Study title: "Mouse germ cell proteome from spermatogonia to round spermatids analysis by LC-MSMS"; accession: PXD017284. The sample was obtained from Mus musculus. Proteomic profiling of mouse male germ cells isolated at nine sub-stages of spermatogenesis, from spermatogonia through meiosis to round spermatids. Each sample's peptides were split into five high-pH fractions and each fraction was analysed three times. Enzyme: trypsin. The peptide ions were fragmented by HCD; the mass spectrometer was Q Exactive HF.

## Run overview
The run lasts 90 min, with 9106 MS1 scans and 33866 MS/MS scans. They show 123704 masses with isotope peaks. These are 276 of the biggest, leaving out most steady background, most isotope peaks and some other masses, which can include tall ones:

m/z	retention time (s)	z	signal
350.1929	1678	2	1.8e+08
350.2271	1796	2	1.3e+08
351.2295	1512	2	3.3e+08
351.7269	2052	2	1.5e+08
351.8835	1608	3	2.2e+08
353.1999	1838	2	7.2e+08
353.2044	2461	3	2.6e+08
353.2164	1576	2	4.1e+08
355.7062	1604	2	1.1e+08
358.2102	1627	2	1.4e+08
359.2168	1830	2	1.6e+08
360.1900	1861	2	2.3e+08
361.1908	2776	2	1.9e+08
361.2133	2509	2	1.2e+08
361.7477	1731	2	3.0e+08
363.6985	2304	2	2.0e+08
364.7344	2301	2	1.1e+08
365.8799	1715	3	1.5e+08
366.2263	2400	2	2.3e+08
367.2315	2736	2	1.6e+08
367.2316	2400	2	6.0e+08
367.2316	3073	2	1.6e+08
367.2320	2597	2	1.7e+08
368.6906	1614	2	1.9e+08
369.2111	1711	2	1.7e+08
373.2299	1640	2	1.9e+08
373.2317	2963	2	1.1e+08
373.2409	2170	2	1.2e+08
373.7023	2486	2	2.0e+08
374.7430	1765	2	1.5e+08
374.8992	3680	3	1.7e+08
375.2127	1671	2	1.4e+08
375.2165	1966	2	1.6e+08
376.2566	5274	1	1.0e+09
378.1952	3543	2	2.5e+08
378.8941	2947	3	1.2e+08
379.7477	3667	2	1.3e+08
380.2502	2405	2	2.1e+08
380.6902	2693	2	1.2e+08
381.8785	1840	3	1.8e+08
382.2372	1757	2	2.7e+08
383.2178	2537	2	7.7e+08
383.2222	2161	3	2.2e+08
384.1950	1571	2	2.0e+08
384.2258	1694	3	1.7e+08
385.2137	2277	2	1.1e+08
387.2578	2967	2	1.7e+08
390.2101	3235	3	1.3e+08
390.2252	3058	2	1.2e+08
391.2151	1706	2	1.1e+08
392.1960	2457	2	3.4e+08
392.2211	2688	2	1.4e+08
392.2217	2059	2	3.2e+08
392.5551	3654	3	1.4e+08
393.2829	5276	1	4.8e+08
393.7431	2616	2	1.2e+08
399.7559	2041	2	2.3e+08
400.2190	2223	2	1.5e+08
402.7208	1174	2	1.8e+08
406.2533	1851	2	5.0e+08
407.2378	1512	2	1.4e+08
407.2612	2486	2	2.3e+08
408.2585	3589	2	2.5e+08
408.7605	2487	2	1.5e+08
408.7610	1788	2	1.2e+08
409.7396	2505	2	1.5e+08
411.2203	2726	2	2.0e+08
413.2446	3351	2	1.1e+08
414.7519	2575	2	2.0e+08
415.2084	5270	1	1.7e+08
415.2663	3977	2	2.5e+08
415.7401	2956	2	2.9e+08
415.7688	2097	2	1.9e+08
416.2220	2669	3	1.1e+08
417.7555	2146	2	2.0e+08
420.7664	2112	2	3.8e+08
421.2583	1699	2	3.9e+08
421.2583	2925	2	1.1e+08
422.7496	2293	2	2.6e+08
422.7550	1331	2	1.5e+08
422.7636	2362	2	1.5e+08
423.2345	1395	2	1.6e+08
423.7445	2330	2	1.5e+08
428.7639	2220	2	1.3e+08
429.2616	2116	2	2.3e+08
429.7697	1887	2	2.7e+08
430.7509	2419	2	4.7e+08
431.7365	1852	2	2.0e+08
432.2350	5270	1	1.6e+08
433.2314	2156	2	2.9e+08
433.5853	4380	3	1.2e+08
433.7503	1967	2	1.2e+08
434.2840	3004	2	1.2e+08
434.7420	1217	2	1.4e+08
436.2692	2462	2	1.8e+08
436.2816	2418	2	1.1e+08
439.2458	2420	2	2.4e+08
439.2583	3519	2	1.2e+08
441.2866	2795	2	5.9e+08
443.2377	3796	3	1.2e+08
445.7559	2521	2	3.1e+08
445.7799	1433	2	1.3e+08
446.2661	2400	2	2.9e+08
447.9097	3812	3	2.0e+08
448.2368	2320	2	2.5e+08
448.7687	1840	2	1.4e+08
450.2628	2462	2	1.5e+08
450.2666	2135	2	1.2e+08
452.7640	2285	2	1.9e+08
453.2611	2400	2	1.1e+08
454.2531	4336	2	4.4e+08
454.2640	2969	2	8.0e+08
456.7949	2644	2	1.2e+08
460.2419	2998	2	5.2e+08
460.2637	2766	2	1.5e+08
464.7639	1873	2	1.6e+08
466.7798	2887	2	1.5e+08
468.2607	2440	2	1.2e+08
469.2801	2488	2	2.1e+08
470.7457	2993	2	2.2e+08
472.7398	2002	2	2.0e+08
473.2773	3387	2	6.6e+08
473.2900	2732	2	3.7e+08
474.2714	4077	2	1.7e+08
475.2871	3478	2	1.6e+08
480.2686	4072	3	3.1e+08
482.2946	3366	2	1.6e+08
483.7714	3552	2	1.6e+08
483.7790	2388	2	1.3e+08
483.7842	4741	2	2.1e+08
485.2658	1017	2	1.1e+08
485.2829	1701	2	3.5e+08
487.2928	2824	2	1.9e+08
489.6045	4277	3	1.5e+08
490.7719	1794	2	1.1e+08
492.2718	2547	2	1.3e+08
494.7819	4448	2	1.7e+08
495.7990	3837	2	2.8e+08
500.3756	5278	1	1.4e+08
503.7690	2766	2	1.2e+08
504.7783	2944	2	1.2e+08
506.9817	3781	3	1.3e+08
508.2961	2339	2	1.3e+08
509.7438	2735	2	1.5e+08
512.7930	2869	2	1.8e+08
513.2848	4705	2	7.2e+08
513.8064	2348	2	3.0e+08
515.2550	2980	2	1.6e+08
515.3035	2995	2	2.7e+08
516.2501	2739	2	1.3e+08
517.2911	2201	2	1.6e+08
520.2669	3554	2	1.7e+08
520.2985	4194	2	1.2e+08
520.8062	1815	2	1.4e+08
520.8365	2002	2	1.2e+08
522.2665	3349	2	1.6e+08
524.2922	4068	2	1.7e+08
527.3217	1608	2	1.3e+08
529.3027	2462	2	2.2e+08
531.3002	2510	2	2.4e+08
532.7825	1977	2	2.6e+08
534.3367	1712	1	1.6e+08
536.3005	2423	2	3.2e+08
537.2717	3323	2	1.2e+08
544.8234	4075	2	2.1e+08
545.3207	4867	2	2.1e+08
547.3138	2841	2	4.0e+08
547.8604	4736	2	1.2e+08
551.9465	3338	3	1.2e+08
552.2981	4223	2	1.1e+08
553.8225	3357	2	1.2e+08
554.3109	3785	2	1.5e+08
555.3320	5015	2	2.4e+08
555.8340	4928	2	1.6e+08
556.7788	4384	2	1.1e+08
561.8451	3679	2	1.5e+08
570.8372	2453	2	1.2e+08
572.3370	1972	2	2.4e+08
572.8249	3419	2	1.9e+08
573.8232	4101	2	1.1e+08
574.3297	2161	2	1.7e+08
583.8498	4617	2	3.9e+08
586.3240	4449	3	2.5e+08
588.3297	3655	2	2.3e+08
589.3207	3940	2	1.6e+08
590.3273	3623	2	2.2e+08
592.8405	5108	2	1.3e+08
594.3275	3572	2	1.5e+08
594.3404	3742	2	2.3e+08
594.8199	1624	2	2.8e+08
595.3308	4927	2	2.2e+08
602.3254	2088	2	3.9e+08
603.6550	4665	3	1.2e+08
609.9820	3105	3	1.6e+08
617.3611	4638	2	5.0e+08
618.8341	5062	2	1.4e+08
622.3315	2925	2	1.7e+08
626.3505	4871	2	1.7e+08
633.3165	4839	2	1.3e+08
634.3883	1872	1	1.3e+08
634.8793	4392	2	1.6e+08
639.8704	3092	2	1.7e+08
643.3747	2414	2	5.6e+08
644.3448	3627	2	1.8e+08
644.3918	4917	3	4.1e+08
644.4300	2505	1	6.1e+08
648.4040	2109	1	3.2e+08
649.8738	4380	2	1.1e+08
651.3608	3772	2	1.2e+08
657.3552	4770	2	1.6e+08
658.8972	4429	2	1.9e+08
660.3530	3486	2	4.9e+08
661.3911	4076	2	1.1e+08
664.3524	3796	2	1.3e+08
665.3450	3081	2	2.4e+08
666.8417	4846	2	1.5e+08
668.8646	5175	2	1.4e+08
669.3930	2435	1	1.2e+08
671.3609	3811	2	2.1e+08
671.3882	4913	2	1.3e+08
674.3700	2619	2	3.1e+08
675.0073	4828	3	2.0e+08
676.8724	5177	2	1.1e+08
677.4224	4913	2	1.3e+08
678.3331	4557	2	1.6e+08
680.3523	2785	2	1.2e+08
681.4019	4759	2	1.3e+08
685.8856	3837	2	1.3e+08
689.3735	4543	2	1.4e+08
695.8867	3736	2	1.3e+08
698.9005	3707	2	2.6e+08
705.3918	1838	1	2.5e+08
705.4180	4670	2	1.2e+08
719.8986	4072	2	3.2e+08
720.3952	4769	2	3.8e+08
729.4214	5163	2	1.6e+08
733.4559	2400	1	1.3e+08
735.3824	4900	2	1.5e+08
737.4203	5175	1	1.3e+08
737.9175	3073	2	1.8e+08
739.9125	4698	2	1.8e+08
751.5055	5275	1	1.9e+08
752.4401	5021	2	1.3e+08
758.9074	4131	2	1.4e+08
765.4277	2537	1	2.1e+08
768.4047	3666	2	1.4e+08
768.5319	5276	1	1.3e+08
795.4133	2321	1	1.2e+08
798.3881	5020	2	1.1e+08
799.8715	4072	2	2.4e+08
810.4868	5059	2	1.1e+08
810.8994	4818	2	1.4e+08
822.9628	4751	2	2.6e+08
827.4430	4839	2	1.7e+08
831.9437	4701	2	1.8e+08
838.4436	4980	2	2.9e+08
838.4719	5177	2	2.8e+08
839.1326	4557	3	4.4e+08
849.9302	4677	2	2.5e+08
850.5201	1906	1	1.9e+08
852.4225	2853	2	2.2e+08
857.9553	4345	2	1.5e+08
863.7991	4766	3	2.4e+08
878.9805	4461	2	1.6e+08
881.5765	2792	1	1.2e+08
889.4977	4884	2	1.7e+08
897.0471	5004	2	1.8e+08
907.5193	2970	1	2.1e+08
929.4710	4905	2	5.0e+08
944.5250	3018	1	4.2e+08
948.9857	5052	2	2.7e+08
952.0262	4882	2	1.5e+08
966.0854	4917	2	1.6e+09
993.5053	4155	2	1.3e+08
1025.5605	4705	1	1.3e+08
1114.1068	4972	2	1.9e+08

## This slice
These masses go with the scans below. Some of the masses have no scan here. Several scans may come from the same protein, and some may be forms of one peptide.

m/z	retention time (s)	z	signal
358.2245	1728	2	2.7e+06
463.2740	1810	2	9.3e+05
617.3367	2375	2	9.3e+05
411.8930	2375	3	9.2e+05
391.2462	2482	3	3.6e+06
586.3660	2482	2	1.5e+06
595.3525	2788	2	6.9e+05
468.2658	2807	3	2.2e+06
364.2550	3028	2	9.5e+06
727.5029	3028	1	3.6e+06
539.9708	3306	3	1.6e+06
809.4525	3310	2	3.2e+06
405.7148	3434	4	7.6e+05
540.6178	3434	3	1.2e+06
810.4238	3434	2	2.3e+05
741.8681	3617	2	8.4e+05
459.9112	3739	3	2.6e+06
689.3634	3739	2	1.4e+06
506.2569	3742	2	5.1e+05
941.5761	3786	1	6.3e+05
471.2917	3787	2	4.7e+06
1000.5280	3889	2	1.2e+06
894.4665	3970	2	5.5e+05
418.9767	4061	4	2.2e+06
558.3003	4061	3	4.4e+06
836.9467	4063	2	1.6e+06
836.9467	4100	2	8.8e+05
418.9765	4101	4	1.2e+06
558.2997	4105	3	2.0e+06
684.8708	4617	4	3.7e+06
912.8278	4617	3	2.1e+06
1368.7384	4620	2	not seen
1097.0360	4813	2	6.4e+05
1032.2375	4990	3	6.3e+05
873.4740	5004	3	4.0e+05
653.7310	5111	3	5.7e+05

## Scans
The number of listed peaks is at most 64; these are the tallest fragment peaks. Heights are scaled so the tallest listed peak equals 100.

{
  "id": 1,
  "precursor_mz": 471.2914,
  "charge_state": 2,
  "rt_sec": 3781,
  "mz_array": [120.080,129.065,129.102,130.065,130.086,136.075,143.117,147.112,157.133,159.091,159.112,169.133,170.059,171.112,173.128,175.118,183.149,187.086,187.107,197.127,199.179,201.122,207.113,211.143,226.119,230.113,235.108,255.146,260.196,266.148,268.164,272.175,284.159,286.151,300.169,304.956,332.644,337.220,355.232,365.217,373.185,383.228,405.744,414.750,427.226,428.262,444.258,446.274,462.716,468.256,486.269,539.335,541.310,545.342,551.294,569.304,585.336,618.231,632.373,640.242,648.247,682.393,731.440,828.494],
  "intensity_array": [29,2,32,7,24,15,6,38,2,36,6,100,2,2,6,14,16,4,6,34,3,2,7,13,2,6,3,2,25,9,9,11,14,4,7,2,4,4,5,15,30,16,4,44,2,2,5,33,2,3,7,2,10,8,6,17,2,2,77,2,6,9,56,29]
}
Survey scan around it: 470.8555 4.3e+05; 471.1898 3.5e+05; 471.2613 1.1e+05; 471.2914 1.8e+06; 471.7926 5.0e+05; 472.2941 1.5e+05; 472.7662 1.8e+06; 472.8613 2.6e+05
Fragment ions:
y1+	147.112
y2+	260.196
y3+	446.274
y4+	545.342
y5+	632.373
y6+	731.440
y7+	828.494
y7++	414.750
b2+	211.143
b6+	682.393
y1-H2O+	129.102
y1-NH3+	130.086
y3-H2O+	428.262
y7-H2O++	405.744
a2+	183.149
internal-VS-CO	159.112
internal-PV-CO	169.133
internal-VS	187.107
internal-PV	197.127
internal-PVS-H2O	266.148
internal-WI-CO	272.175
internal-PVS	284.159
internal-WI	300.169
internal-SVW	373.185
internal-PVSV	383.228
internal-SVWI	486.269
internal-PVSVW	569.304
imm. W	159.091
Interpretation: IPVSVWIK
Confidence in the match: 99%

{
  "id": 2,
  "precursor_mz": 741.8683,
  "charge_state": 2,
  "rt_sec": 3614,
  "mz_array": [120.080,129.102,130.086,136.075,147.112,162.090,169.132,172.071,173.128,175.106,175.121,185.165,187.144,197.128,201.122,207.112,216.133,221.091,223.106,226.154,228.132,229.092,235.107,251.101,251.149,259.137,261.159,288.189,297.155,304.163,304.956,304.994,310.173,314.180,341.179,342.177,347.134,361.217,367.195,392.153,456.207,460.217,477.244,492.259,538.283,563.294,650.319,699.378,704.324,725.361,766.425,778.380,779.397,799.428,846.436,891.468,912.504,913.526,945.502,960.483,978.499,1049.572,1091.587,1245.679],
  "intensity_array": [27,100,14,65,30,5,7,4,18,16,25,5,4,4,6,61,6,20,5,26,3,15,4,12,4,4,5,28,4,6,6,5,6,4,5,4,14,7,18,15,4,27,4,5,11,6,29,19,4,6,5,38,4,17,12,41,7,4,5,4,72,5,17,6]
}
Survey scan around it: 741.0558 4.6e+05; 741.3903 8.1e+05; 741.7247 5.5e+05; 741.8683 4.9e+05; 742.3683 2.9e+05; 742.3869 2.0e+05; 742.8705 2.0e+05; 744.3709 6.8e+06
Fragment ions:
y1+	175.121
y3+	361.217
y4+	492.259
y5+	563.294
y6+	650.319
y7+	778.380
y8+	891.468
y9+	978.499
y10+	1091.587
b2+	221.091
b4+	392.153
y9-H2O+	960.483
internal-GGN	229.092
internal-GGNL	342.177
imm. Y	136.075
Interpretation: YGGNLSLQSAMSVR
Confidence in the match: 99%

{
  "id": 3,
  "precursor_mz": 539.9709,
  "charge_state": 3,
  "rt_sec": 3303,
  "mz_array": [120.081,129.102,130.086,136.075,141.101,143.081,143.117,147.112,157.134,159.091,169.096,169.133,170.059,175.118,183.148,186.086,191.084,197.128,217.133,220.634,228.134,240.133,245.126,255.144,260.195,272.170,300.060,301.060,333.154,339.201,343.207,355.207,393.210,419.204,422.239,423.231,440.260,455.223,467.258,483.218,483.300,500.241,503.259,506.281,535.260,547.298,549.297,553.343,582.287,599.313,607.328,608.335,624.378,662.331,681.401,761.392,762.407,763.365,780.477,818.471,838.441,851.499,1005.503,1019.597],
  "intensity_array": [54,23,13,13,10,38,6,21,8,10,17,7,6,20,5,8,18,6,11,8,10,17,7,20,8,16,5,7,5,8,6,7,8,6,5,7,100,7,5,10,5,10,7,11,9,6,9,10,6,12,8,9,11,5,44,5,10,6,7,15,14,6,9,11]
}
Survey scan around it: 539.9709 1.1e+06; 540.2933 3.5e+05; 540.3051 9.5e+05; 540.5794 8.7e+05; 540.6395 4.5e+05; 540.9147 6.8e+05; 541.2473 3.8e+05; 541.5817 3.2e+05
Fragment ions:
y1+	175.118
y2+	272.170
y3+	343.207
y4+	440.260
y4++	220.634
y5+	553.343
y6+	624.378
y7+	681.401
y8+	780.477
y9+	851.499
y11+	1019.597
b6+	500.241
b7+	599.313
b10+	838.441
y2-NH3+	255.144
y4-NH3+	423.231
b2-H2O+	169.096
b3-H2O+	240.133
b6-NH3+	483.218
b7-NH3+	582.287
internal-AA	143.081
internal-VP-CO	169.133
internal-NA	186.086
internal-VP	197.128
internal-AVG	228.134
internal-AVPA	339.201
internal-PAAVGA	467.258
Interpretation: VSAGNAVPAAVGAIPAPR
Confidence in the match: 99%

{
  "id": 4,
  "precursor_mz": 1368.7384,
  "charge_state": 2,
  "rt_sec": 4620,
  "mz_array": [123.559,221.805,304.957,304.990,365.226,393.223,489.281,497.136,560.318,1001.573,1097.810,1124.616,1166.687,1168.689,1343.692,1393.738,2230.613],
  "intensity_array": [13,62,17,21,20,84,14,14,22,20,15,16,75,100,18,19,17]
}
Fragment ions:
y4+	489.281
y5+	560.318
y13+	1343.692
b4+	393.223
b23++	1124.616
a4+	365.226
Interpretation: AALHPPALAILSHTPDGATQTIAWVGK
Confidence in the match: 60%

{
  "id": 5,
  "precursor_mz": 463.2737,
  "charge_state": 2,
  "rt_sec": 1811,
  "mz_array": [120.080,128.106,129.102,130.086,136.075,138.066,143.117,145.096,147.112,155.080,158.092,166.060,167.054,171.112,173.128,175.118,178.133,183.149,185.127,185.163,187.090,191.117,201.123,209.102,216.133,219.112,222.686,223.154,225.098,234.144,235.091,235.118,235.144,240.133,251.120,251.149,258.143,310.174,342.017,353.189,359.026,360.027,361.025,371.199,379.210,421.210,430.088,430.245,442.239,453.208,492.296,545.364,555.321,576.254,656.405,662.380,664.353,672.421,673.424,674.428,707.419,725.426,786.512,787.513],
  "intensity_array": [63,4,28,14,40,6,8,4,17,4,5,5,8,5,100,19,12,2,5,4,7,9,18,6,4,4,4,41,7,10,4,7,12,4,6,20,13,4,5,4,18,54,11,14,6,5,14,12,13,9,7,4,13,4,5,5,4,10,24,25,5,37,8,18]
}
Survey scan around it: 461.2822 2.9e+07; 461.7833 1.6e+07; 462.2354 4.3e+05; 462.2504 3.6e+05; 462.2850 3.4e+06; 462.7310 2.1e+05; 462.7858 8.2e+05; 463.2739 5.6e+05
Fragment ions:
y1+	147.112
y2+	234.144
y3+	371.199
y4+	442.239
y5+	555.321
y7+	725.426
b2+	201.123
b3+	258.143
y1-H2O+	129.102
y1-NH3+	130.086
y2-H2O+	216.133
y3-H2O+	353.189
y7-H2O+	707.419
b3-H2O+	240.133
a2+	173.128
Interpretation: SLGLLAHSK
Confidence in the match: 99%

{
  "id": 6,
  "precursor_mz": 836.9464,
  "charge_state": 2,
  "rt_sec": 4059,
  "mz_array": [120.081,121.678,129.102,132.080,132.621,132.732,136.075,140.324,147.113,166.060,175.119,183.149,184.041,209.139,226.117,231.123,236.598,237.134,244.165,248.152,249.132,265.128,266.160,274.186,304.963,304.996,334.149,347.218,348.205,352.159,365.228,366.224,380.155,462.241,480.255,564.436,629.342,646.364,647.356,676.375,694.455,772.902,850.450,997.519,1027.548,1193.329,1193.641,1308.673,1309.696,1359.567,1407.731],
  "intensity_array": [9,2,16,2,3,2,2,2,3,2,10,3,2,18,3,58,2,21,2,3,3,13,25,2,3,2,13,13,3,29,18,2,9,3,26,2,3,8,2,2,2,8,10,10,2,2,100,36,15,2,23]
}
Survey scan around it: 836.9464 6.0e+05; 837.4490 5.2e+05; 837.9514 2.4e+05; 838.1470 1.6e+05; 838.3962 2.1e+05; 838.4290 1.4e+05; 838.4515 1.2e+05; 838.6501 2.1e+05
Fragment ions:
y1+	175.119
y2+	274.186
y5+	646.364
y7+	850.450
y8+	997.519
y10+	1193.641
y11+	1308.673
y12+	1407.731
y13++	772.902
b2+	266.160
b3+	365.228
b4+	480.255
b6+	676.375
y5-NH3+	629.342
b2-H2O+	248.152
b2-NH3+	249.132
b3-H2O+	347.218
b3-NH3+	348.205
b4-H2O+	462.241
internal-HV-CO	209.139
internal-PQ	226.117
internal-HV	237.134
internal-HVD	352.159
imm. F	120.081
Interpretation: KHVDPVFGFPQFVR
Confidence in the match: 99%

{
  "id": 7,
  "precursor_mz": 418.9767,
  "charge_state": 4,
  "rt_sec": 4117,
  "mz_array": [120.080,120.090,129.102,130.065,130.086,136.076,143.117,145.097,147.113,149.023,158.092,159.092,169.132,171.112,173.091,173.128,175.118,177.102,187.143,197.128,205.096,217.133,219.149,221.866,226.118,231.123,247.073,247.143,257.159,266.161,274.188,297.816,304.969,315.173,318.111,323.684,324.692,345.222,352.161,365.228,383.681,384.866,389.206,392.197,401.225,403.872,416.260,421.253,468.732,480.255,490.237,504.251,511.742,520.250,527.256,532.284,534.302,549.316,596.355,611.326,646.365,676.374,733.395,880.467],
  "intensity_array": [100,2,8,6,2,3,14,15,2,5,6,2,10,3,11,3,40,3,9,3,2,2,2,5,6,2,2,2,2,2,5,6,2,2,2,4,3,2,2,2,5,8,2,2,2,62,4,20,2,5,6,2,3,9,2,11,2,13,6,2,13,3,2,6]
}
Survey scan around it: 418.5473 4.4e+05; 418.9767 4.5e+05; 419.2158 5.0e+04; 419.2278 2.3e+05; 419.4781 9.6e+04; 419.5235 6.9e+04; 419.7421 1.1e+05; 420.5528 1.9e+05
The same neutral mass as scan 6, at another charge. The peaks in common include that scan's b2+, b3+, b4+, b6+, y1+, y2+ and y5+.
Fragment ions:
y1+	175.118
y2+	274.188
y3+	421.253
y4+	549.316
y5+	646.365
y5++	323.684
b2+	266.161
b3+	365.228
b4+	480.255
b6+	676.374
b8+	880.467
y1-NH3+	158.092
y2-NH3+	257.159
y4-NH3+	532.284
y5-NH3++	315.173
internal-PV-CO	169.132
internal-FG-CO	177.102
internal-PV	197.128
internal-FG	205.096
internal-VF-CO	219.149
internal-PQ	226.118
internal-VF	247.143
internal-HVD	352.161
internal-FPQF	520.250
imm. F	120.080
Interpretation: KHVDPVFGFPQFVR
Confidence in the match: 99%

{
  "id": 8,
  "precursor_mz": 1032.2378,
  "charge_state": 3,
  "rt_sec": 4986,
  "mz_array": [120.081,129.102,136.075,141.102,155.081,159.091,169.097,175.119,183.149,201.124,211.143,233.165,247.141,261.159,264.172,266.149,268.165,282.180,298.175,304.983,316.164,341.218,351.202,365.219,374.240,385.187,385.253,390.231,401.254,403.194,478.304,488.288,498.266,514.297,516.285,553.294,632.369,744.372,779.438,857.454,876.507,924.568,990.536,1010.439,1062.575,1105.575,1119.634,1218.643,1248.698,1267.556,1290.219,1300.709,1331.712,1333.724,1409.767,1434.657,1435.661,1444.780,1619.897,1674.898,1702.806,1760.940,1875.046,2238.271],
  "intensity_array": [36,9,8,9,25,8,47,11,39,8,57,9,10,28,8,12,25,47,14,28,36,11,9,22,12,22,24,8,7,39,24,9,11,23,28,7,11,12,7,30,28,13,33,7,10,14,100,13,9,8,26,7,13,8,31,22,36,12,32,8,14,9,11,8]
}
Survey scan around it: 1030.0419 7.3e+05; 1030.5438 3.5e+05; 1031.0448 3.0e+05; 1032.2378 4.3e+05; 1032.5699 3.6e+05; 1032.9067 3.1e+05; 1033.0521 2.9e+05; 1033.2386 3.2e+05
Fragment ions:
y1+	175.119
y3+	385.253
y4+	514.297
y6+	779.438
y6++	390.231
y7+	876.507
y8+	990.536
y9+	1105.575
y9++	553.294
y10+	1218.643
y15+	1760.940
y20+	2238.271
y20++	1119.634
y23++	1290.219
y24++	1333.724
b2+	211.143
b3+	282.180
b5+	516.285
b8+	857.454
y19-NH3++	1062.575
b3-H2O+	264.172
b5-H2O+	498.266
a2+	183.149
a5+	488.288
internal-PA-CO	141.102
internal-PA	169.097
internal-IS	201.124
internal-PPA	266.149
internal-PAV	268.165
internal-SPL	298.175
internal-PAF	316.164
internal-PPAV	365.219
internal-PAFS	403.194
internal-PPAVI	478.304
imm. F	120.081
Interpretation: LPAFSPLMPPAVISQTLLLDNPHKEPIR
Confidence in the match: 99%

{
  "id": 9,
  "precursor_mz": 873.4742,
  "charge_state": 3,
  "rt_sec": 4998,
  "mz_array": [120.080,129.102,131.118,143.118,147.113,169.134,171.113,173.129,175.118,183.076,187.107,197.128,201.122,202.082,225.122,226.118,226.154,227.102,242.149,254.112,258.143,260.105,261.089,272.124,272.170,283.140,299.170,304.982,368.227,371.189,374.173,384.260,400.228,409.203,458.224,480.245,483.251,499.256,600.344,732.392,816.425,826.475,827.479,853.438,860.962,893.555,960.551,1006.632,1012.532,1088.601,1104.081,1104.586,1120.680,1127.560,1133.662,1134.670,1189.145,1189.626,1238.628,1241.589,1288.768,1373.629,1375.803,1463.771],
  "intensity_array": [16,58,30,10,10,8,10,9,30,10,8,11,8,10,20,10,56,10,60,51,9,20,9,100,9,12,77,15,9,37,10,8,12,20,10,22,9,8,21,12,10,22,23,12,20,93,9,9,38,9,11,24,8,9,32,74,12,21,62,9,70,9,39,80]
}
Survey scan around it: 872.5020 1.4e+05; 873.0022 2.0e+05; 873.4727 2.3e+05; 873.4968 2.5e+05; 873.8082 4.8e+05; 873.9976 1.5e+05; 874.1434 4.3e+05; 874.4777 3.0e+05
Fragment ions:
y1+	175.118
y6+	600.344
y8+	816.425
y10+	1012.532
y12+	1238.628
y14+	1463.771
y14++	732.392
y17++	860.962
y21++	1104.081
y23++	1189.145
b2+	242.149
b3+	299.170
b2-NH3+	225.122
internal-LGS	258.143
internal-IME	374.173
y21++ isotope	1104.586
Interpretation: LQGIMELLGSIPKPEPVTDVSAPAR
Confidence in the match: 90%

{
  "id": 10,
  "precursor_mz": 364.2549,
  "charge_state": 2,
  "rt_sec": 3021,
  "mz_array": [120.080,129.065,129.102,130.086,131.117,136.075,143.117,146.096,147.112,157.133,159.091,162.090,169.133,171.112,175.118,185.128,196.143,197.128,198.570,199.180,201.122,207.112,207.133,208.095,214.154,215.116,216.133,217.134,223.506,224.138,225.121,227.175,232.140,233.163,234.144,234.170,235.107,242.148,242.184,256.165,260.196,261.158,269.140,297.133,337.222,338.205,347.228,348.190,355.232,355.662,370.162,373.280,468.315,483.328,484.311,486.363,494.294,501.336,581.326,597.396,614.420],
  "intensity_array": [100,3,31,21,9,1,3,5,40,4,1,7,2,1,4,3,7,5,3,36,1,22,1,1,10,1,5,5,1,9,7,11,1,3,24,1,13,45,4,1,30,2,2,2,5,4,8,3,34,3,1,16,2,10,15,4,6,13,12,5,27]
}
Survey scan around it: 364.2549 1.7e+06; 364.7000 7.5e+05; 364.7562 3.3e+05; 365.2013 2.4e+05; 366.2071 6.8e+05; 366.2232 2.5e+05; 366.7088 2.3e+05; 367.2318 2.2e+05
Fragment ions:
y1+	147.112
y2+	260.196
y3+	373.280
y4+	486.363
b2+	129.065
b3+	242.148
b4+	355.232
b5+	468.315
y1-H2O+	129.102
y1-NH3+	130.086
y2-H2O+	242.184
b3-H2O+	224.138
b4-H2O+	337.222
a3+	214.154
Interpretation: AGIILLK
Confidence in the match: 95%

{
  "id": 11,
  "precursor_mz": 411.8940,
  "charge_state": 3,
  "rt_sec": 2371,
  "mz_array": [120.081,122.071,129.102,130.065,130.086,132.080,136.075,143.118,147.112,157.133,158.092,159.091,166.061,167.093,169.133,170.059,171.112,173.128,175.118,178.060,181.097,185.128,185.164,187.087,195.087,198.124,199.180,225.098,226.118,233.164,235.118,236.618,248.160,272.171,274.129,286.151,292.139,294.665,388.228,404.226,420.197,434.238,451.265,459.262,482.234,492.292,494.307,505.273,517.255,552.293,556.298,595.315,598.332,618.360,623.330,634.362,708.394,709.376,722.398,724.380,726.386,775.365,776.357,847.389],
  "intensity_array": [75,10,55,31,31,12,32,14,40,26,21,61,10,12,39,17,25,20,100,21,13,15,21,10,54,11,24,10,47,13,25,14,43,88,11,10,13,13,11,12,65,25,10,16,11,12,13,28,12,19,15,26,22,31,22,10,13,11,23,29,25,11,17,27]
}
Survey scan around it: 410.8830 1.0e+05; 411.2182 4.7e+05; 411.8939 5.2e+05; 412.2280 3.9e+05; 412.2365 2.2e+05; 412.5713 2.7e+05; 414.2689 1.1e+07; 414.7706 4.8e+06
Fragment ions:
y1+	147.112
y2+	248.160
y3+	434.238
y4+	505.273
y5+	618.360
b2+	195.087
b3+	292.139
b4+	420.197
b5+	517.255
y1-H2O+	129.102
y1-NH3+	130.086
b3-H2O+	274.129
a2+	167.093
imm. W	159.091
Interpretation: GHPQPVIAWTK
Confidence in the match: 99%

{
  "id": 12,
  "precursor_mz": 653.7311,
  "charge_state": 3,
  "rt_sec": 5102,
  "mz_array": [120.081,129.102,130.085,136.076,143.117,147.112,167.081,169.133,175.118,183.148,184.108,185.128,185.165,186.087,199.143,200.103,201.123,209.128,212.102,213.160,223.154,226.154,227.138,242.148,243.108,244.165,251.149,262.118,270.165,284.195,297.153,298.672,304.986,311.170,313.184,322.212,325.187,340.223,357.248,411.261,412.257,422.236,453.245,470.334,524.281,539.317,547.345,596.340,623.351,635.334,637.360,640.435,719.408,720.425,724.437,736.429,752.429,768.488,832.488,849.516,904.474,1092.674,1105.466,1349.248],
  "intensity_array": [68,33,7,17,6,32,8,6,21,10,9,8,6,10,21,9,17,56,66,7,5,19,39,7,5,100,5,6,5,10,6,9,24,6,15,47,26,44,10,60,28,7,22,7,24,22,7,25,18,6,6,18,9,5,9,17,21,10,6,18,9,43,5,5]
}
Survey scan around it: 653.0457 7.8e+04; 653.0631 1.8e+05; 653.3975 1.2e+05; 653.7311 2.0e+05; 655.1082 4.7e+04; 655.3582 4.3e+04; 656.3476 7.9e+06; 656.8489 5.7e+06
Fragment ions: none made
Interpretation: unidentified

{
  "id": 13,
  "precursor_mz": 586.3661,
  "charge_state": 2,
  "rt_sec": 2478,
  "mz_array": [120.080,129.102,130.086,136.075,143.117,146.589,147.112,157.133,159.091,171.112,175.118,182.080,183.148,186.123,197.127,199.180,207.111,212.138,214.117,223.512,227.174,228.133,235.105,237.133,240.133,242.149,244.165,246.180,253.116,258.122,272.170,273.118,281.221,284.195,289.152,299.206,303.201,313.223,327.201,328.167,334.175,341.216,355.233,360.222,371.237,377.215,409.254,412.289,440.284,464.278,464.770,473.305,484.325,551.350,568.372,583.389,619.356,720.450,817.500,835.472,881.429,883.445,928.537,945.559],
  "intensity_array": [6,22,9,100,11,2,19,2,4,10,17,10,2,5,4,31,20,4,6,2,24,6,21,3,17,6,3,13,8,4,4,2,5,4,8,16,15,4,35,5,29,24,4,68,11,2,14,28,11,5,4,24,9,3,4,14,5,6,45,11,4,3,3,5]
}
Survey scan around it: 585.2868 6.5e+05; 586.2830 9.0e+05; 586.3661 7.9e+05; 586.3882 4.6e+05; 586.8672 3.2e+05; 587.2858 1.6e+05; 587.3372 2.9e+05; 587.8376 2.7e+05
Fragment ions:
y1+	175.118
y3+	371.237
y4+	484.325
y5+	583.389
y6+	720.450
y7+	817.500
y7++	409.254
y8+	945.559
b2+	227.174
b3+	355.233
y8-NH3+	928.537
y8-NH3++	464.770
a2+	199.180
Interpretation: ILQPHVIPVR
Confidence in the match: 99%

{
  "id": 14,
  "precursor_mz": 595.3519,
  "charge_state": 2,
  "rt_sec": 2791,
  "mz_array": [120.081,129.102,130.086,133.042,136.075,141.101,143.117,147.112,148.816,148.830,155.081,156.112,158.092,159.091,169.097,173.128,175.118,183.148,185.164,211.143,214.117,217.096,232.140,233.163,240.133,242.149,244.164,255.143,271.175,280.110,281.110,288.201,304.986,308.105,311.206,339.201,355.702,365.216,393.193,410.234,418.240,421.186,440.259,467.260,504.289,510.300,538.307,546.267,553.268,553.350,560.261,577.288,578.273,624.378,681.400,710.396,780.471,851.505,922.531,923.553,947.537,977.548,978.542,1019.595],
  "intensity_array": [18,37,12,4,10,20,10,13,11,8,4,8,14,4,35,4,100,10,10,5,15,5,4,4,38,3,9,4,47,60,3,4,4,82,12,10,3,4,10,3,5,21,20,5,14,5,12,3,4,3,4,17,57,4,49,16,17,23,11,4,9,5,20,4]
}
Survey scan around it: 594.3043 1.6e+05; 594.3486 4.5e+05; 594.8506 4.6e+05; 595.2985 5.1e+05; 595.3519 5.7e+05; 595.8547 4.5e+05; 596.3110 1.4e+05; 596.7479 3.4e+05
Compared with scan 3, the neutral mass is about 428.20 Da lighter. Shared peaks include scan 3's y1+, y4+, y6+, y7+, y8+, y9+ and y11+. Moved by the same mass: scan 3's b10+ to 410.234 (b5+ here).
Fragment ions:
y1+	175.118
y4+	440.259
y6+	624.378
y7+	681.400
y8+	780.471
y9+	851.505
y11+	1019.595
y11++	510.300
b4+	339.201
b5+	410.234
y1-NH3+	158.092
y2-NH3+	255.143
a2+	143.117
a4+	311.206
internal-PAA	240.133
internal-AAV	242.149
internal-PAAVGA	467.260
Interpretation: AVPAAVGAIPAPR
Confidence in the match: 99%

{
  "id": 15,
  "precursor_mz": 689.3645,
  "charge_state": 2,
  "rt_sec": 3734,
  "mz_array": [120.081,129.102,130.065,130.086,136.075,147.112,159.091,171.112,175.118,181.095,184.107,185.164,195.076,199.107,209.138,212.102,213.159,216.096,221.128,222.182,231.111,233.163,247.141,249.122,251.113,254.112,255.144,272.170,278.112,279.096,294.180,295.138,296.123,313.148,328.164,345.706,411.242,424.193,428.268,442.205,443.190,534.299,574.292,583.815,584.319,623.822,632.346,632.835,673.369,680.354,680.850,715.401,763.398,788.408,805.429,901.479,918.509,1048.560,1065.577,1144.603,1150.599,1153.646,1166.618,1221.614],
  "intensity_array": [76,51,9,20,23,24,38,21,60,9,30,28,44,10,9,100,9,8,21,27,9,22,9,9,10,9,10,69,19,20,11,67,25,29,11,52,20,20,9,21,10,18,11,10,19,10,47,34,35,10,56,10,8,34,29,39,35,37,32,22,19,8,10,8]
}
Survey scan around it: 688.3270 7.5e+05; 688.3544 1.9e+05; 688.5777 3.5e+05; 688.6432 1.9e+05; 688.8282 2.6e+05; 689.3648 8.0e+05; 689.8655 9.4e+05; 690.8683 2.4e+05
Fragment ions:
y1+	175.118
y2+	272.170
y3+	428.268
y5++	345.706
y6+	805.429
y7+	918.509
y8+	1065.577
y9+	1166.618
y9++	583.815
y10++	632.346
b2+	212.102
b3+	313.148
y2-NH3+	255.144
y3-NH3+	411.242
y5-NH3+	673.369
y6-NH3+	788.408
y7-NH3+	901.479
y8-NH3+	1048.560
y10-NH3++	623.822
b2-NH3+	195.076
b3-H2O+	295.138
b3-NH3+	296.123
b4-H2O+	442.205
b4-NH3+	443.190
a2+	184.107
p-H2O++	680.354
p-NH3++	680.850
internal-PT-CO	171.112
internal-PT-H2O	181.095
internal-PT	199.107
internal-TF-CO	221.128
internal-TF-H2O	231.111
internal-TF	249.122
internal-DY	279.096
imm. F	120.081
imm. Y	136.075
Interpretation: NPTFLDYVRPR
Confidence in the match: 99%

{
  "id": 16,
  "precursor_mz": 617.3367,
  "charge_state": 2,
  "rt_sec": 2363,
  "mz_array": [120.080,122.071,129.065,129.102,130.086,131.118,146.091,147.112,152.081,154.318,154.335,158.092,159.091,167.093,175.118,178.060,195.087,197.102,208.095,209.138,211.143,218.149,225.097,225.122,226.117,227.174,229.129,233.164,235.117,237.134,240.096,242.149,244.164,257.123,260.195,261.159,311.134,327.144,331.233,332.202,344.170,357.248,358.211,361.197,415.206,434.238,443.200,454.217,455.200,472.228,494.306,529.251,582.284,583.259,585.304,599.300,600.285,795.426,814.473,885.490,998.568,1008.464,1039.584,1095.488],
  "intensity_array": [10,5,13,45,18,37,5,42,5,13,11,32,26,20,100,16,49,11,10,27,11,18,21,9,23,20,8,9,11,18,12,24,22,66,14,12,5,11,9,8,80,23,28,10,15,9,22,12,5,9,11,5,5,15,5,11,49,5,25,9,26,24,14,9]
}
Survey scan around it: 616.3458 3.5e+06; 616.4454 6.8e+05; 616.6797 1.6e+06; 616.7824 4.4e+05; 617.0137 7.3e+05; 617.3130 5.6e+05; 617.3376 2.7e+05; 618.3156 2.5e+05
Same neutral mass as scan 11, in a different charge state and at about the same time. The peaks in common include that scan's b2+, y1+ and y3+.
Fragment ions:
y1+	147.112
y3+	434.238
y7+	814.473
y9+	1039.584
b2+	195.087
y1-H2O+	129.102
y1-NH3+	130.086
a2+	167.093
imm. W	159.091
Interpretation: GHPQPVIAWTK
Confidence in the match: 90%

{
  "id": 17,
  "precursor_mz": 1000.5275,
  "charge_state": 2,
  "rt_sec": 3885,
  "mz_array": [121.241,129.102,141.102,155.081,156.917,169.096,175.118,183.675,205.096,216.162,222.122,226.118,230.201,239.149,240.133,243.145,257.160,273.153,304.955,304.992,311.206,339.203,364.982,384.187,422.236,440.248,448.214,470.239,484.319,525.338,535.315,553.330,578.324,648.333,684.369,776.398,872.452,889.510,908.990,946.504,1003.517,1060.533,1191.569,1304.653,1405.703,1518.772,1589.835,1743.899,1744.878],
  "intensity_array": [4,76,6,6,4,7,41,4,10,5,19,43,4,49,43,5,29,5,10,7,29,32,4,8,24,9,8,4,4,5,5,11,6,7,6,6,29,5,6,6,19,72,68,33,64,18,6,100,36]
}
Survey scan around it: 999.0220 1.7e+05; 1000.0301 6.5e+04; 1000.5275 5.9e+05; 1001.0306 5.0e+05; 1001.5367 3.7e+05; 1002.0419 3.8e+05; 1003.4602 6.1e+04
Fragment ions:
y1+	175.118
y4+	448.214
y6+	648.333
y7+	776.398
y9+	946.504
y10+	1003.517
y11+	1060.533
y12+	1191.569
y13+	1304.653
y14+	1405.703
y15+	1518.772
y16+	1589.835
y18+	1743.899
y18++	872.452
b2+	257.160
b2-H2O+	239.149
b2-NH3+	240.133
b6-NH3+	578.324
internal-PG	155.081
internal-QP	226.118
internal-PGAI	339.203
internal-PGAIT	440.248
internal-PGAITL	553.330
Interpretation: KQPGAITLMGGGIQSLSADR
Confidence in the match: 99%

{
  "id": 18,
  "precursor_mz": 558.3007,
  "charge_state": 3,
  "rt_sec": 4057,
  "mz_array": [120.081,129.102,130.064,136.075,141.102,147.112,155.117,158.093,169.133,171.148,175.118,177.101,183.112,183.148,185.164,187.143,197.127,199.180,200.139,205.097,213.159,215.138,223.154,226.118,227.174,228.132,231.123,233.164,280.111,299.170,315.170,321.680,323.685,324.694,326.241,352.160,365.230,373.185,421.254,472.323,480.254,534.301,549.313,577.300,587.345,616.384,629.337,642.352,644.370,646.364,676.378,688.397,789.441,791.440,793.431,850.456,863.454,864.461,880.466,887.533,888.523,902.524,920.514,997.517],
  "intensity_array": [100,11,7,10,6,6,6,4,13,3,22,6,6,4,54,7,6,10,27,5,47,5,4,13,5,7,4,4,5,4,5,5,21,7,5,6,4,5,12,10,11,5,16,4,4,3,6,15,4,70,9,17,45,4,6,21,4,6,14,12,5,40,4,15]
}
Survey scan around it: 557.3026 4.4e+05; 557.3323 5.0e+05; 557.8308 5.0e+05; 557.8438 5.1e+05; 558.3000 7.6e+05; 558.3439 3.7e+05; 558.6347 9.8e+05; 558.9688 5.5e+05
Same neutral mass as scan 6, at another charge and at about the same time. Recurring here: scan 6's b3+, b4+, b6+, y1+, y5+, y7+ and y8+.
Fragment ions:
y1+	175.118
y3+	421.254
y4+	549.313
y5+	646.364
y5++	323.685
y6+	793.431
y7+	850.456
y8+	997.517
b3+	365.230
b4+	480.254
b5+	577.300
b6+	676.378
b8+	880.466
y1-NH3+	158.093
y5-NH3+	629.337
y5-NH3++	315.170
internal-PV-CO	169.133
internal-FG-CO	177.101
internal-PV	197.127
internal-FG	205.097
internal-PQ	226.118
internal-HVD	352.160
internal-FPQ	373.185
imm. F	120.081
Interpretation: KHVDPVFGFPQFVR
Confidence in the match: 99%

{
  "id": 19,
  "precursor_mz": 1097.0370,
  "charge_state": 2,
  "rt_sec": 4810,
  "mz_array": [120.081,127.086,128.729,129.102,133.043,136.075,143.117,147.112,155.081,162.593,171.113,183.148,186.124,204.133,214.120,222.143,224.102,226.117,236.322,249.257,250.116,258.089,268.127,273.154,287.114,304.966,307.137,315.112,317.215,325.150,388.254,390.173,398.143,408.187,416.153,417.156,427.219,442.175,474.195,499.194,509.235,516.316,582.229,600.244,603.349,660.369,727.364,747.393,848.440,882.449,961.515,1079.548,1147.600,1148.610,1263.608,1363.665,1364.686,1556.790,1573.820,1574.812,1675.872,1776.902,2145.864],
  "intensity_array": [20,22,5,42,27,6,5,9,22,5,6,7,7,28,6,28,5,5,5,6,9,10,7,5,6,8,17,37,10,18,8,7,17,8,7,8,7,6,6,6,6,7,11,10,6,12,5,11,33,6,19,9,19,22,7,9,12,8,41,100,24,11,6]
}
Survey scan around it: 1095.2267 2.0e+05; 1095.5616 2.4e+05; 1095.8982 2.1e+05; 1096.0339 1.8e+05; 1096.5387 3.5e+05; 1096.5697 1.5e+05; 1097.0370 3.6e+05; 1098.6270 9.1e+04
Fragment ions:
y1+	147.112
y2+	204.133
y3+	317.215
y4+	388.254
y5+	516.316
y6+	603.349
y7+	660.369
y8+	747.393
y9+	848.440
y10+	961.515
y11+	1147.600
y13+	1363.665
y15+	1573.820
b2+	155.081
b3+	315.112
b4+	416.153
y1-H2O+	129.102
y2-H2O+	186.124
y15-NH3+	1556.790
b4-H2O+	398.143
b5-H2O+	499.194
b6-H2O+	600.244
a2+	127.086
a3+	287.114
internal-PLTD	427.219
imm. C(cam)	133.043
y11+ isotope	1148.610
y15+ isotope	1574.812
Interpretation: GPC[+57.0215]TTTPLTDWITSGSQALGK selected as M+2
Confidence in the match: 99%

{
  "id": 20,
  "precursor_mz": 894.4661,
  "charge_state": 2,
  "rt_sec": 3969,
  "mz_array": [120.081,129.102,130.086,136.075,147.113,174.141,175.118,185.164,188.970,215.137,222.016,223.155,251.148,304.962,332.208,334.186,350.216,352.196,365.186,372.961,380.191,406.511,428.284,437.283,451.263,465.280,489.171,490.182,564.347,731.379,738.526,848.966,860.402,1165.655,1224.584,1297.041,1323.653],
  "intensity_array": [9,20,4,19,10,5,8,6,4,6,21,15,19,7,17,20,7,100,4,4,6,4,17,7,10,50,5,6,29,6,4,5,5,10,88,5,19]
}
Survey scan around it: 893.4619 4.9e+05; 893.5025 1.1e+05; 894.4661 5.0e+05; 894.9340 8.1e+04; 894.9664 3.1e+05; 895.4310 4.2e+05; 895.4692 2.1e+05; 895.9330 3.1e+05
Fragment ions:
y1+	147.113
y3+	365.186
y11+	1224.584
y12+	1323.653
b2+	215.137
b3+	352.196
b4+	465.280
b5+	564.347
y1-H2O+	129.102
y1-NH3+	130.086
b3-H2O+	334.186
a4+	437.283
internal-HL-CO	223.155
internal-HL	251.148
internal-HLV	350.216
internal-THLV	451.263
imm. F	120.081
Interpretation: ITHLVPGTFSQLESMK
Confidence in the match: 90%

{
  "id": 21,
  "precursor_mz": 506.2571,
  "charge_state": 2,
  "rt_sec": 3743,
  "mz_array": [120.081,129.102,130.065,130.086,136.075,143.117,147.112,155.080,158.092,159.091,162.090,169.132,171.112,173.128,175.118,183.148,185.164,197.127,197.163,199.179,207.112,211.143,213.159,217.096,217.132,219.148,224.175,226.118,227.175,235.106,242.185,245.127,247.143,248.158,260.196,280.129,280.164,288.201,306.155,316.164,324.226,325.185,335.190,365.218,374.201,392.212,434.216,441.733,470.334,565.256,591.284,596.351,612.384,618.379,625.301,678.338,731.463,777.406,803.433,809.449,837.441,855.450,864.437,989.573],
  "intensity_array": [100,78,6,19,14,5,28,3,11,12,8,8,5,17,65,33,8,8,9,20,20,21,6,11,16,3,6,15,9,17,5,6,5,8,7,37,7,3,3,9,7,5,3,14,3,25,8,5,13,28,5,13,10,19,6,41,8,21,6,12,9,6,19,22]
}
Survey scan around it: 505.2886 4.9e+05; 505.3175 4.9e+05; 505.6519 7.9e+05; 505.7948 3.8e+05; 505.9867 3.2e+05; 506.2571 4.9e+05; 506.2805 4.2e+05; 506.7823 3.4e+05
Fragment ions:
y1+	175.118
y2+	306.155
y3+	434.216
y4+	565.256
y5+	678.338
y6+	777.406
y7+	864.437
b2+	235.106
y1-NH3+	158.092
b2-H2O+	217.096
b3-H2O+	316.164
a2+	207.112
imm. F	120.081
Interpretation: FSVLMQMR
Confidence in the match: 99%

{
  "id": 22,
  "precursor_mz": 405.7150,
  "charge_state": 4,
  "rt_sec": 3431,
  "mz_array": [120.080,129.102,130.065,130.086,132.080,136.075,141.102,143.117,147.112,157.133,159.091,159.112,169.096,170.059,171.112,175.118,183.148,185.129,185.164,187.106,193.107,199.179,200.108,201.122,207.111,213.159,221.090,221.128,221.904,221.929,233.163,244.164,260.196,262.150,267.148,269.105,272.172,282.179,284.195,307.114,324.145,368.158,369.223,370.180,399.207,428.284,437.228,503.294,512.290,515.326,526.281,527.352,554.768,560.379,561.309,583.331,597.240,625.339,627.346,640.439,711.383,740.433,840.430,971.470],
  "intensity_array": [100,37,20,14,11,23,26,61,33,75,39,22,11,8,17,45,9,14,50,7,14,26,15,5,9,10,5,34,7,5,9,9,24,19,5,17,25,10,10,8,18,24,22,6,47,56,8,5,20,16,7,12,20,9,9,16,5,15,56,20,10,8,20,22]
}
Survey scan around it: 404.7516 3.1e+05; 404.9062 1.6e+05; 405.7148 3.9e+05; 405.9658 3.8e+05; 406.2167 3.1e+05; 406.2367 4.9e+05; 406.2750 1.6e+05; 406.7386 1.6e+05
Fragment ions:
y1+	175.118
y2+	262.150
y3+	399.207
y3++	200.108
y4+	512.290
y5+	583.331
y6+	711.383
y7+	840.430
y8+	971.470
y9++	554.768
y9+++	370.180
b2+	213.159
a2+	185.164
internal-LWH	437.228
imm. W	159.091
Interpretation: VLLWHMEQAIHSR
Confidence in the match: 99%

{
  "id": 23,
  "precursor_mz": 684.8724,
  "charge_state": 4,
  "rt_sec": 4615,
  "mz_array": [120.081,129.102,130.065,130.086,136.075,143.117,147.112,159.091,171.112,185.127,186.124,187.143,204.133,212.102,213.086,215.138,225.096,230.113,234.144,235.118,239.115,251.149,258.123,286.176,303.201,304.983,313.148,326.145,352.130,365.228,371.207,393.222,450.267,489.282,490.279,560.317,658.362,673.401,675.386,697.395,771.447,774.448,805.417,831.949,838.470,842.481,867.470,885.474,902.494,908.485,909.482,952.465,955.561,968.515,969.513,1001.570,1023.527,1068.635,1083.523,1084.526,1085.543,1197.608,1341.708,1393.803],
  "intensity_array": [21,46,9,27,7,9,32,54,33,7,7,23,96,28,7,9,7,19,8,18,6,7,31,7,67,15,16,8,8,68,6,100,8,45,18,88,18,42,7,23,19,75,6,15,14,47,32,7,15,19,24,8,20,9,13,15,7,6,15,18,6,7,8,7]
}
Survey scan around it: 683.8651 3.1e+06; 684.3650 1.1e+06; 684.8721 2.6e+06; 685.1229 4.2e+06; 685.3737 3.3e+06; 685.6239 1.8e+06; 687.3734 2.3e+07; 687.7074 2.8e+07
Fragment ions:
y1+	147.112
y2+	204.133
y3+	303.201
y4+	489.282
y5+	560.317
y6+	673.401
y7+	774.448
y8+	902.494
b4+	393.222
b5+	490.279
b7+	658.362
b8+	771.447
b9+	842.481
b10+	955.561
b14+	1393.803
b14++	697.395
b17++	831.949
b18++	867.470
y1-H2O+	129.102
y1-NH3+	130.086
y2-H2O+	186.124
y3-NH3+	286.176
y8-NH3+	885.474
b21-H2O++	1023.527
a4+	365.228
internal-AL	185.127
internal-TI-CO	187.143
internal-TQ-H2O	212.102
internal-PD	213.086
internal-TI	215.138
internal-SH	225.096
internal-TQ	230.113
internal-HP	235.118
internal-HT	239.115
internal-LH	251.149
internal-AW	258.123
internal-SHT	326.145
internal-IAW	371.207
internal-PPALA	450.267
imm. W	159.091
Interpretation: AALHPPALAILSHTPDGATQTIAWVGK
Confidence in the match: 99%

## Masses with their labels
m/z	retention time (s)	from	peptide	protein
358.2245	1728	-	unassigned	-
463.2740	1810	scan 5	SLGLLAHSK	Golga3
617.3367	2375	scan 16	GHPQPVIAWTK	Pxdn
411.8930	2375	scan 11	GHPQPVIAWTK	Pxdn
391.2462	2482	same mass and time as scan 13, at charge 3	ILQPHVIPVR	Vps13a
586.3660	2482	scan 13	ILQPHVIPVR	Vps13a
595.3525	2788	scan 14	AVPAAVGAIPAPR	Gga2
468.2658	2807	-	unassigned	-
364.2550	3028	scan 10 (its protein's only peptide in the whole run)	AGIILLK	Ola1 (rests on one peptide)
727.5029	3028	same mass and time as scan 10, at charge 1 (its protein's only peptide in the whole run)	AGIILLK	Ola1 (rests on one peptide)
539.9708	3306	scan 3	VSAGNAVPAAVGAIPAPR	Gga2
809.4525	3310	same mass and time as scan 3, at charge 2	VSAGNAVPAAVGAIPAPR	Gga2
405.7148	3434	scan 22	VLLWHMEQAIHSR	Dcaf5
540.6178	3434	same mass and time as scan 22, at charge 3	VLLWHMEQAIHSR	Dcaf5
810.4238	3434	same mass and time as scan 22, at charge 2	VLLWHMEQAIHSR	Dcaf5
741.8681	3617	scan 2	YGGNLSLQSAMSVR	Dcaf5
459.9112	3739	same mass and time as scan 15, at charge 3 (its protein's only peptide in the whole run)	NPTFLDYVRPR	Soat1 (rests on one peptide)
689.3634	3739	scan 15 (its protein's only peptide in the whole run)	NPTFLDYVRPR	Soat1 (rests on one peptide)
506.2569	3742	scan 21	FSVLMQMR	Nudt16l1
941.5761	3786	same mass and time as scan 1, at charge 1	IPVSVWIK	Pask
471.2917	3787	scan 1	IPVSVWIK	Pask
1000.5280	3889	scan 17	KQPGAITLMGGGIQSLSADR	Gga2
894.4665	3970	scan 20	ITHLVPGTFSQLESMK	Pxdn
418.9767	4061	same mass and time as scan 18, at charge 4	KHVDPVFGFPQFVR	Rnaseh2a
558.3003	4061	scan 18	KHVDPVFGFPQFVR	Rnaseh2a
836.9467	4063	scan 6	KHVDPVFGFPQFVR	Rnaseh2a
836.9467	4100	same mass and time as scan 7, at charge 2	KHVDPVFGFPQFVR	Rnaseh2a
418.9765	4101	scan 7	KHVDPVFGFPQFVR	Rnaseh2a
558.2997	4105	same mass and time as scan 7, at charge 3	KHVDPVFGFPQFVR	Rnaseh2a
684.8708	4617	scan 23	AALHPPALAILSHTPDGATQTIAWVGK	Npepl1
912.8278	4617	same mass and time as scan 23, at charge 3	AALHPPALAILSHTPDGATQTIAWVGK	Npepl1
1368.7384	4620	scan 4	AALHPPALAILSHTPDGATQTIAWVGK (uncertain)	Npepl1, if the peptide is right
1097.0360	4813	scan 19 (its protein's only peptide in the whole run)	GPC[+57.0215]TTTPLTDWITSGSQALGK selected as M+2	Acd (rests on one peptide)
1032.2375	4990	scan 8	LPAFSPLMPPAVISQTLLLDNPHKEPIR	Gga2
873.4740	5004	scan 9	LQGIMELLGSIPKPEPVTDVSAPAR	Vps13a
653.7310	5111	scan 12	unassigned	-

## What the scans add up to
- Scans 2 and 22: 2 peptides of DDB1- and CUL4-associated factor 5 (Dcaf5, Q80T85). These scans cover residues 78-90 and 227-240 of its 946 residues.
- Scans 3, 8, 14 and 17: 4 peptides of ADP-ribosylation factor-binding protein GGA2 (Gga2, Q6P5E6). These scans cover residues 320-337, 388-407 and 544-571 of its 603 residues.
- Scans 9 and 13: 2 peptides of Intermembrane lipid transfer protein VPS13A (Vps13a, Q5H8C4). These scans cover residues 780-804 and 2606-2615 of its 3166 residues.
- Scans 11, 16 and 20: 2 peptides of Peroxidasin homolog (Pxdn, Q3UQ28). These scans cover residues 167-182 and 455-465 of its 1475 residues.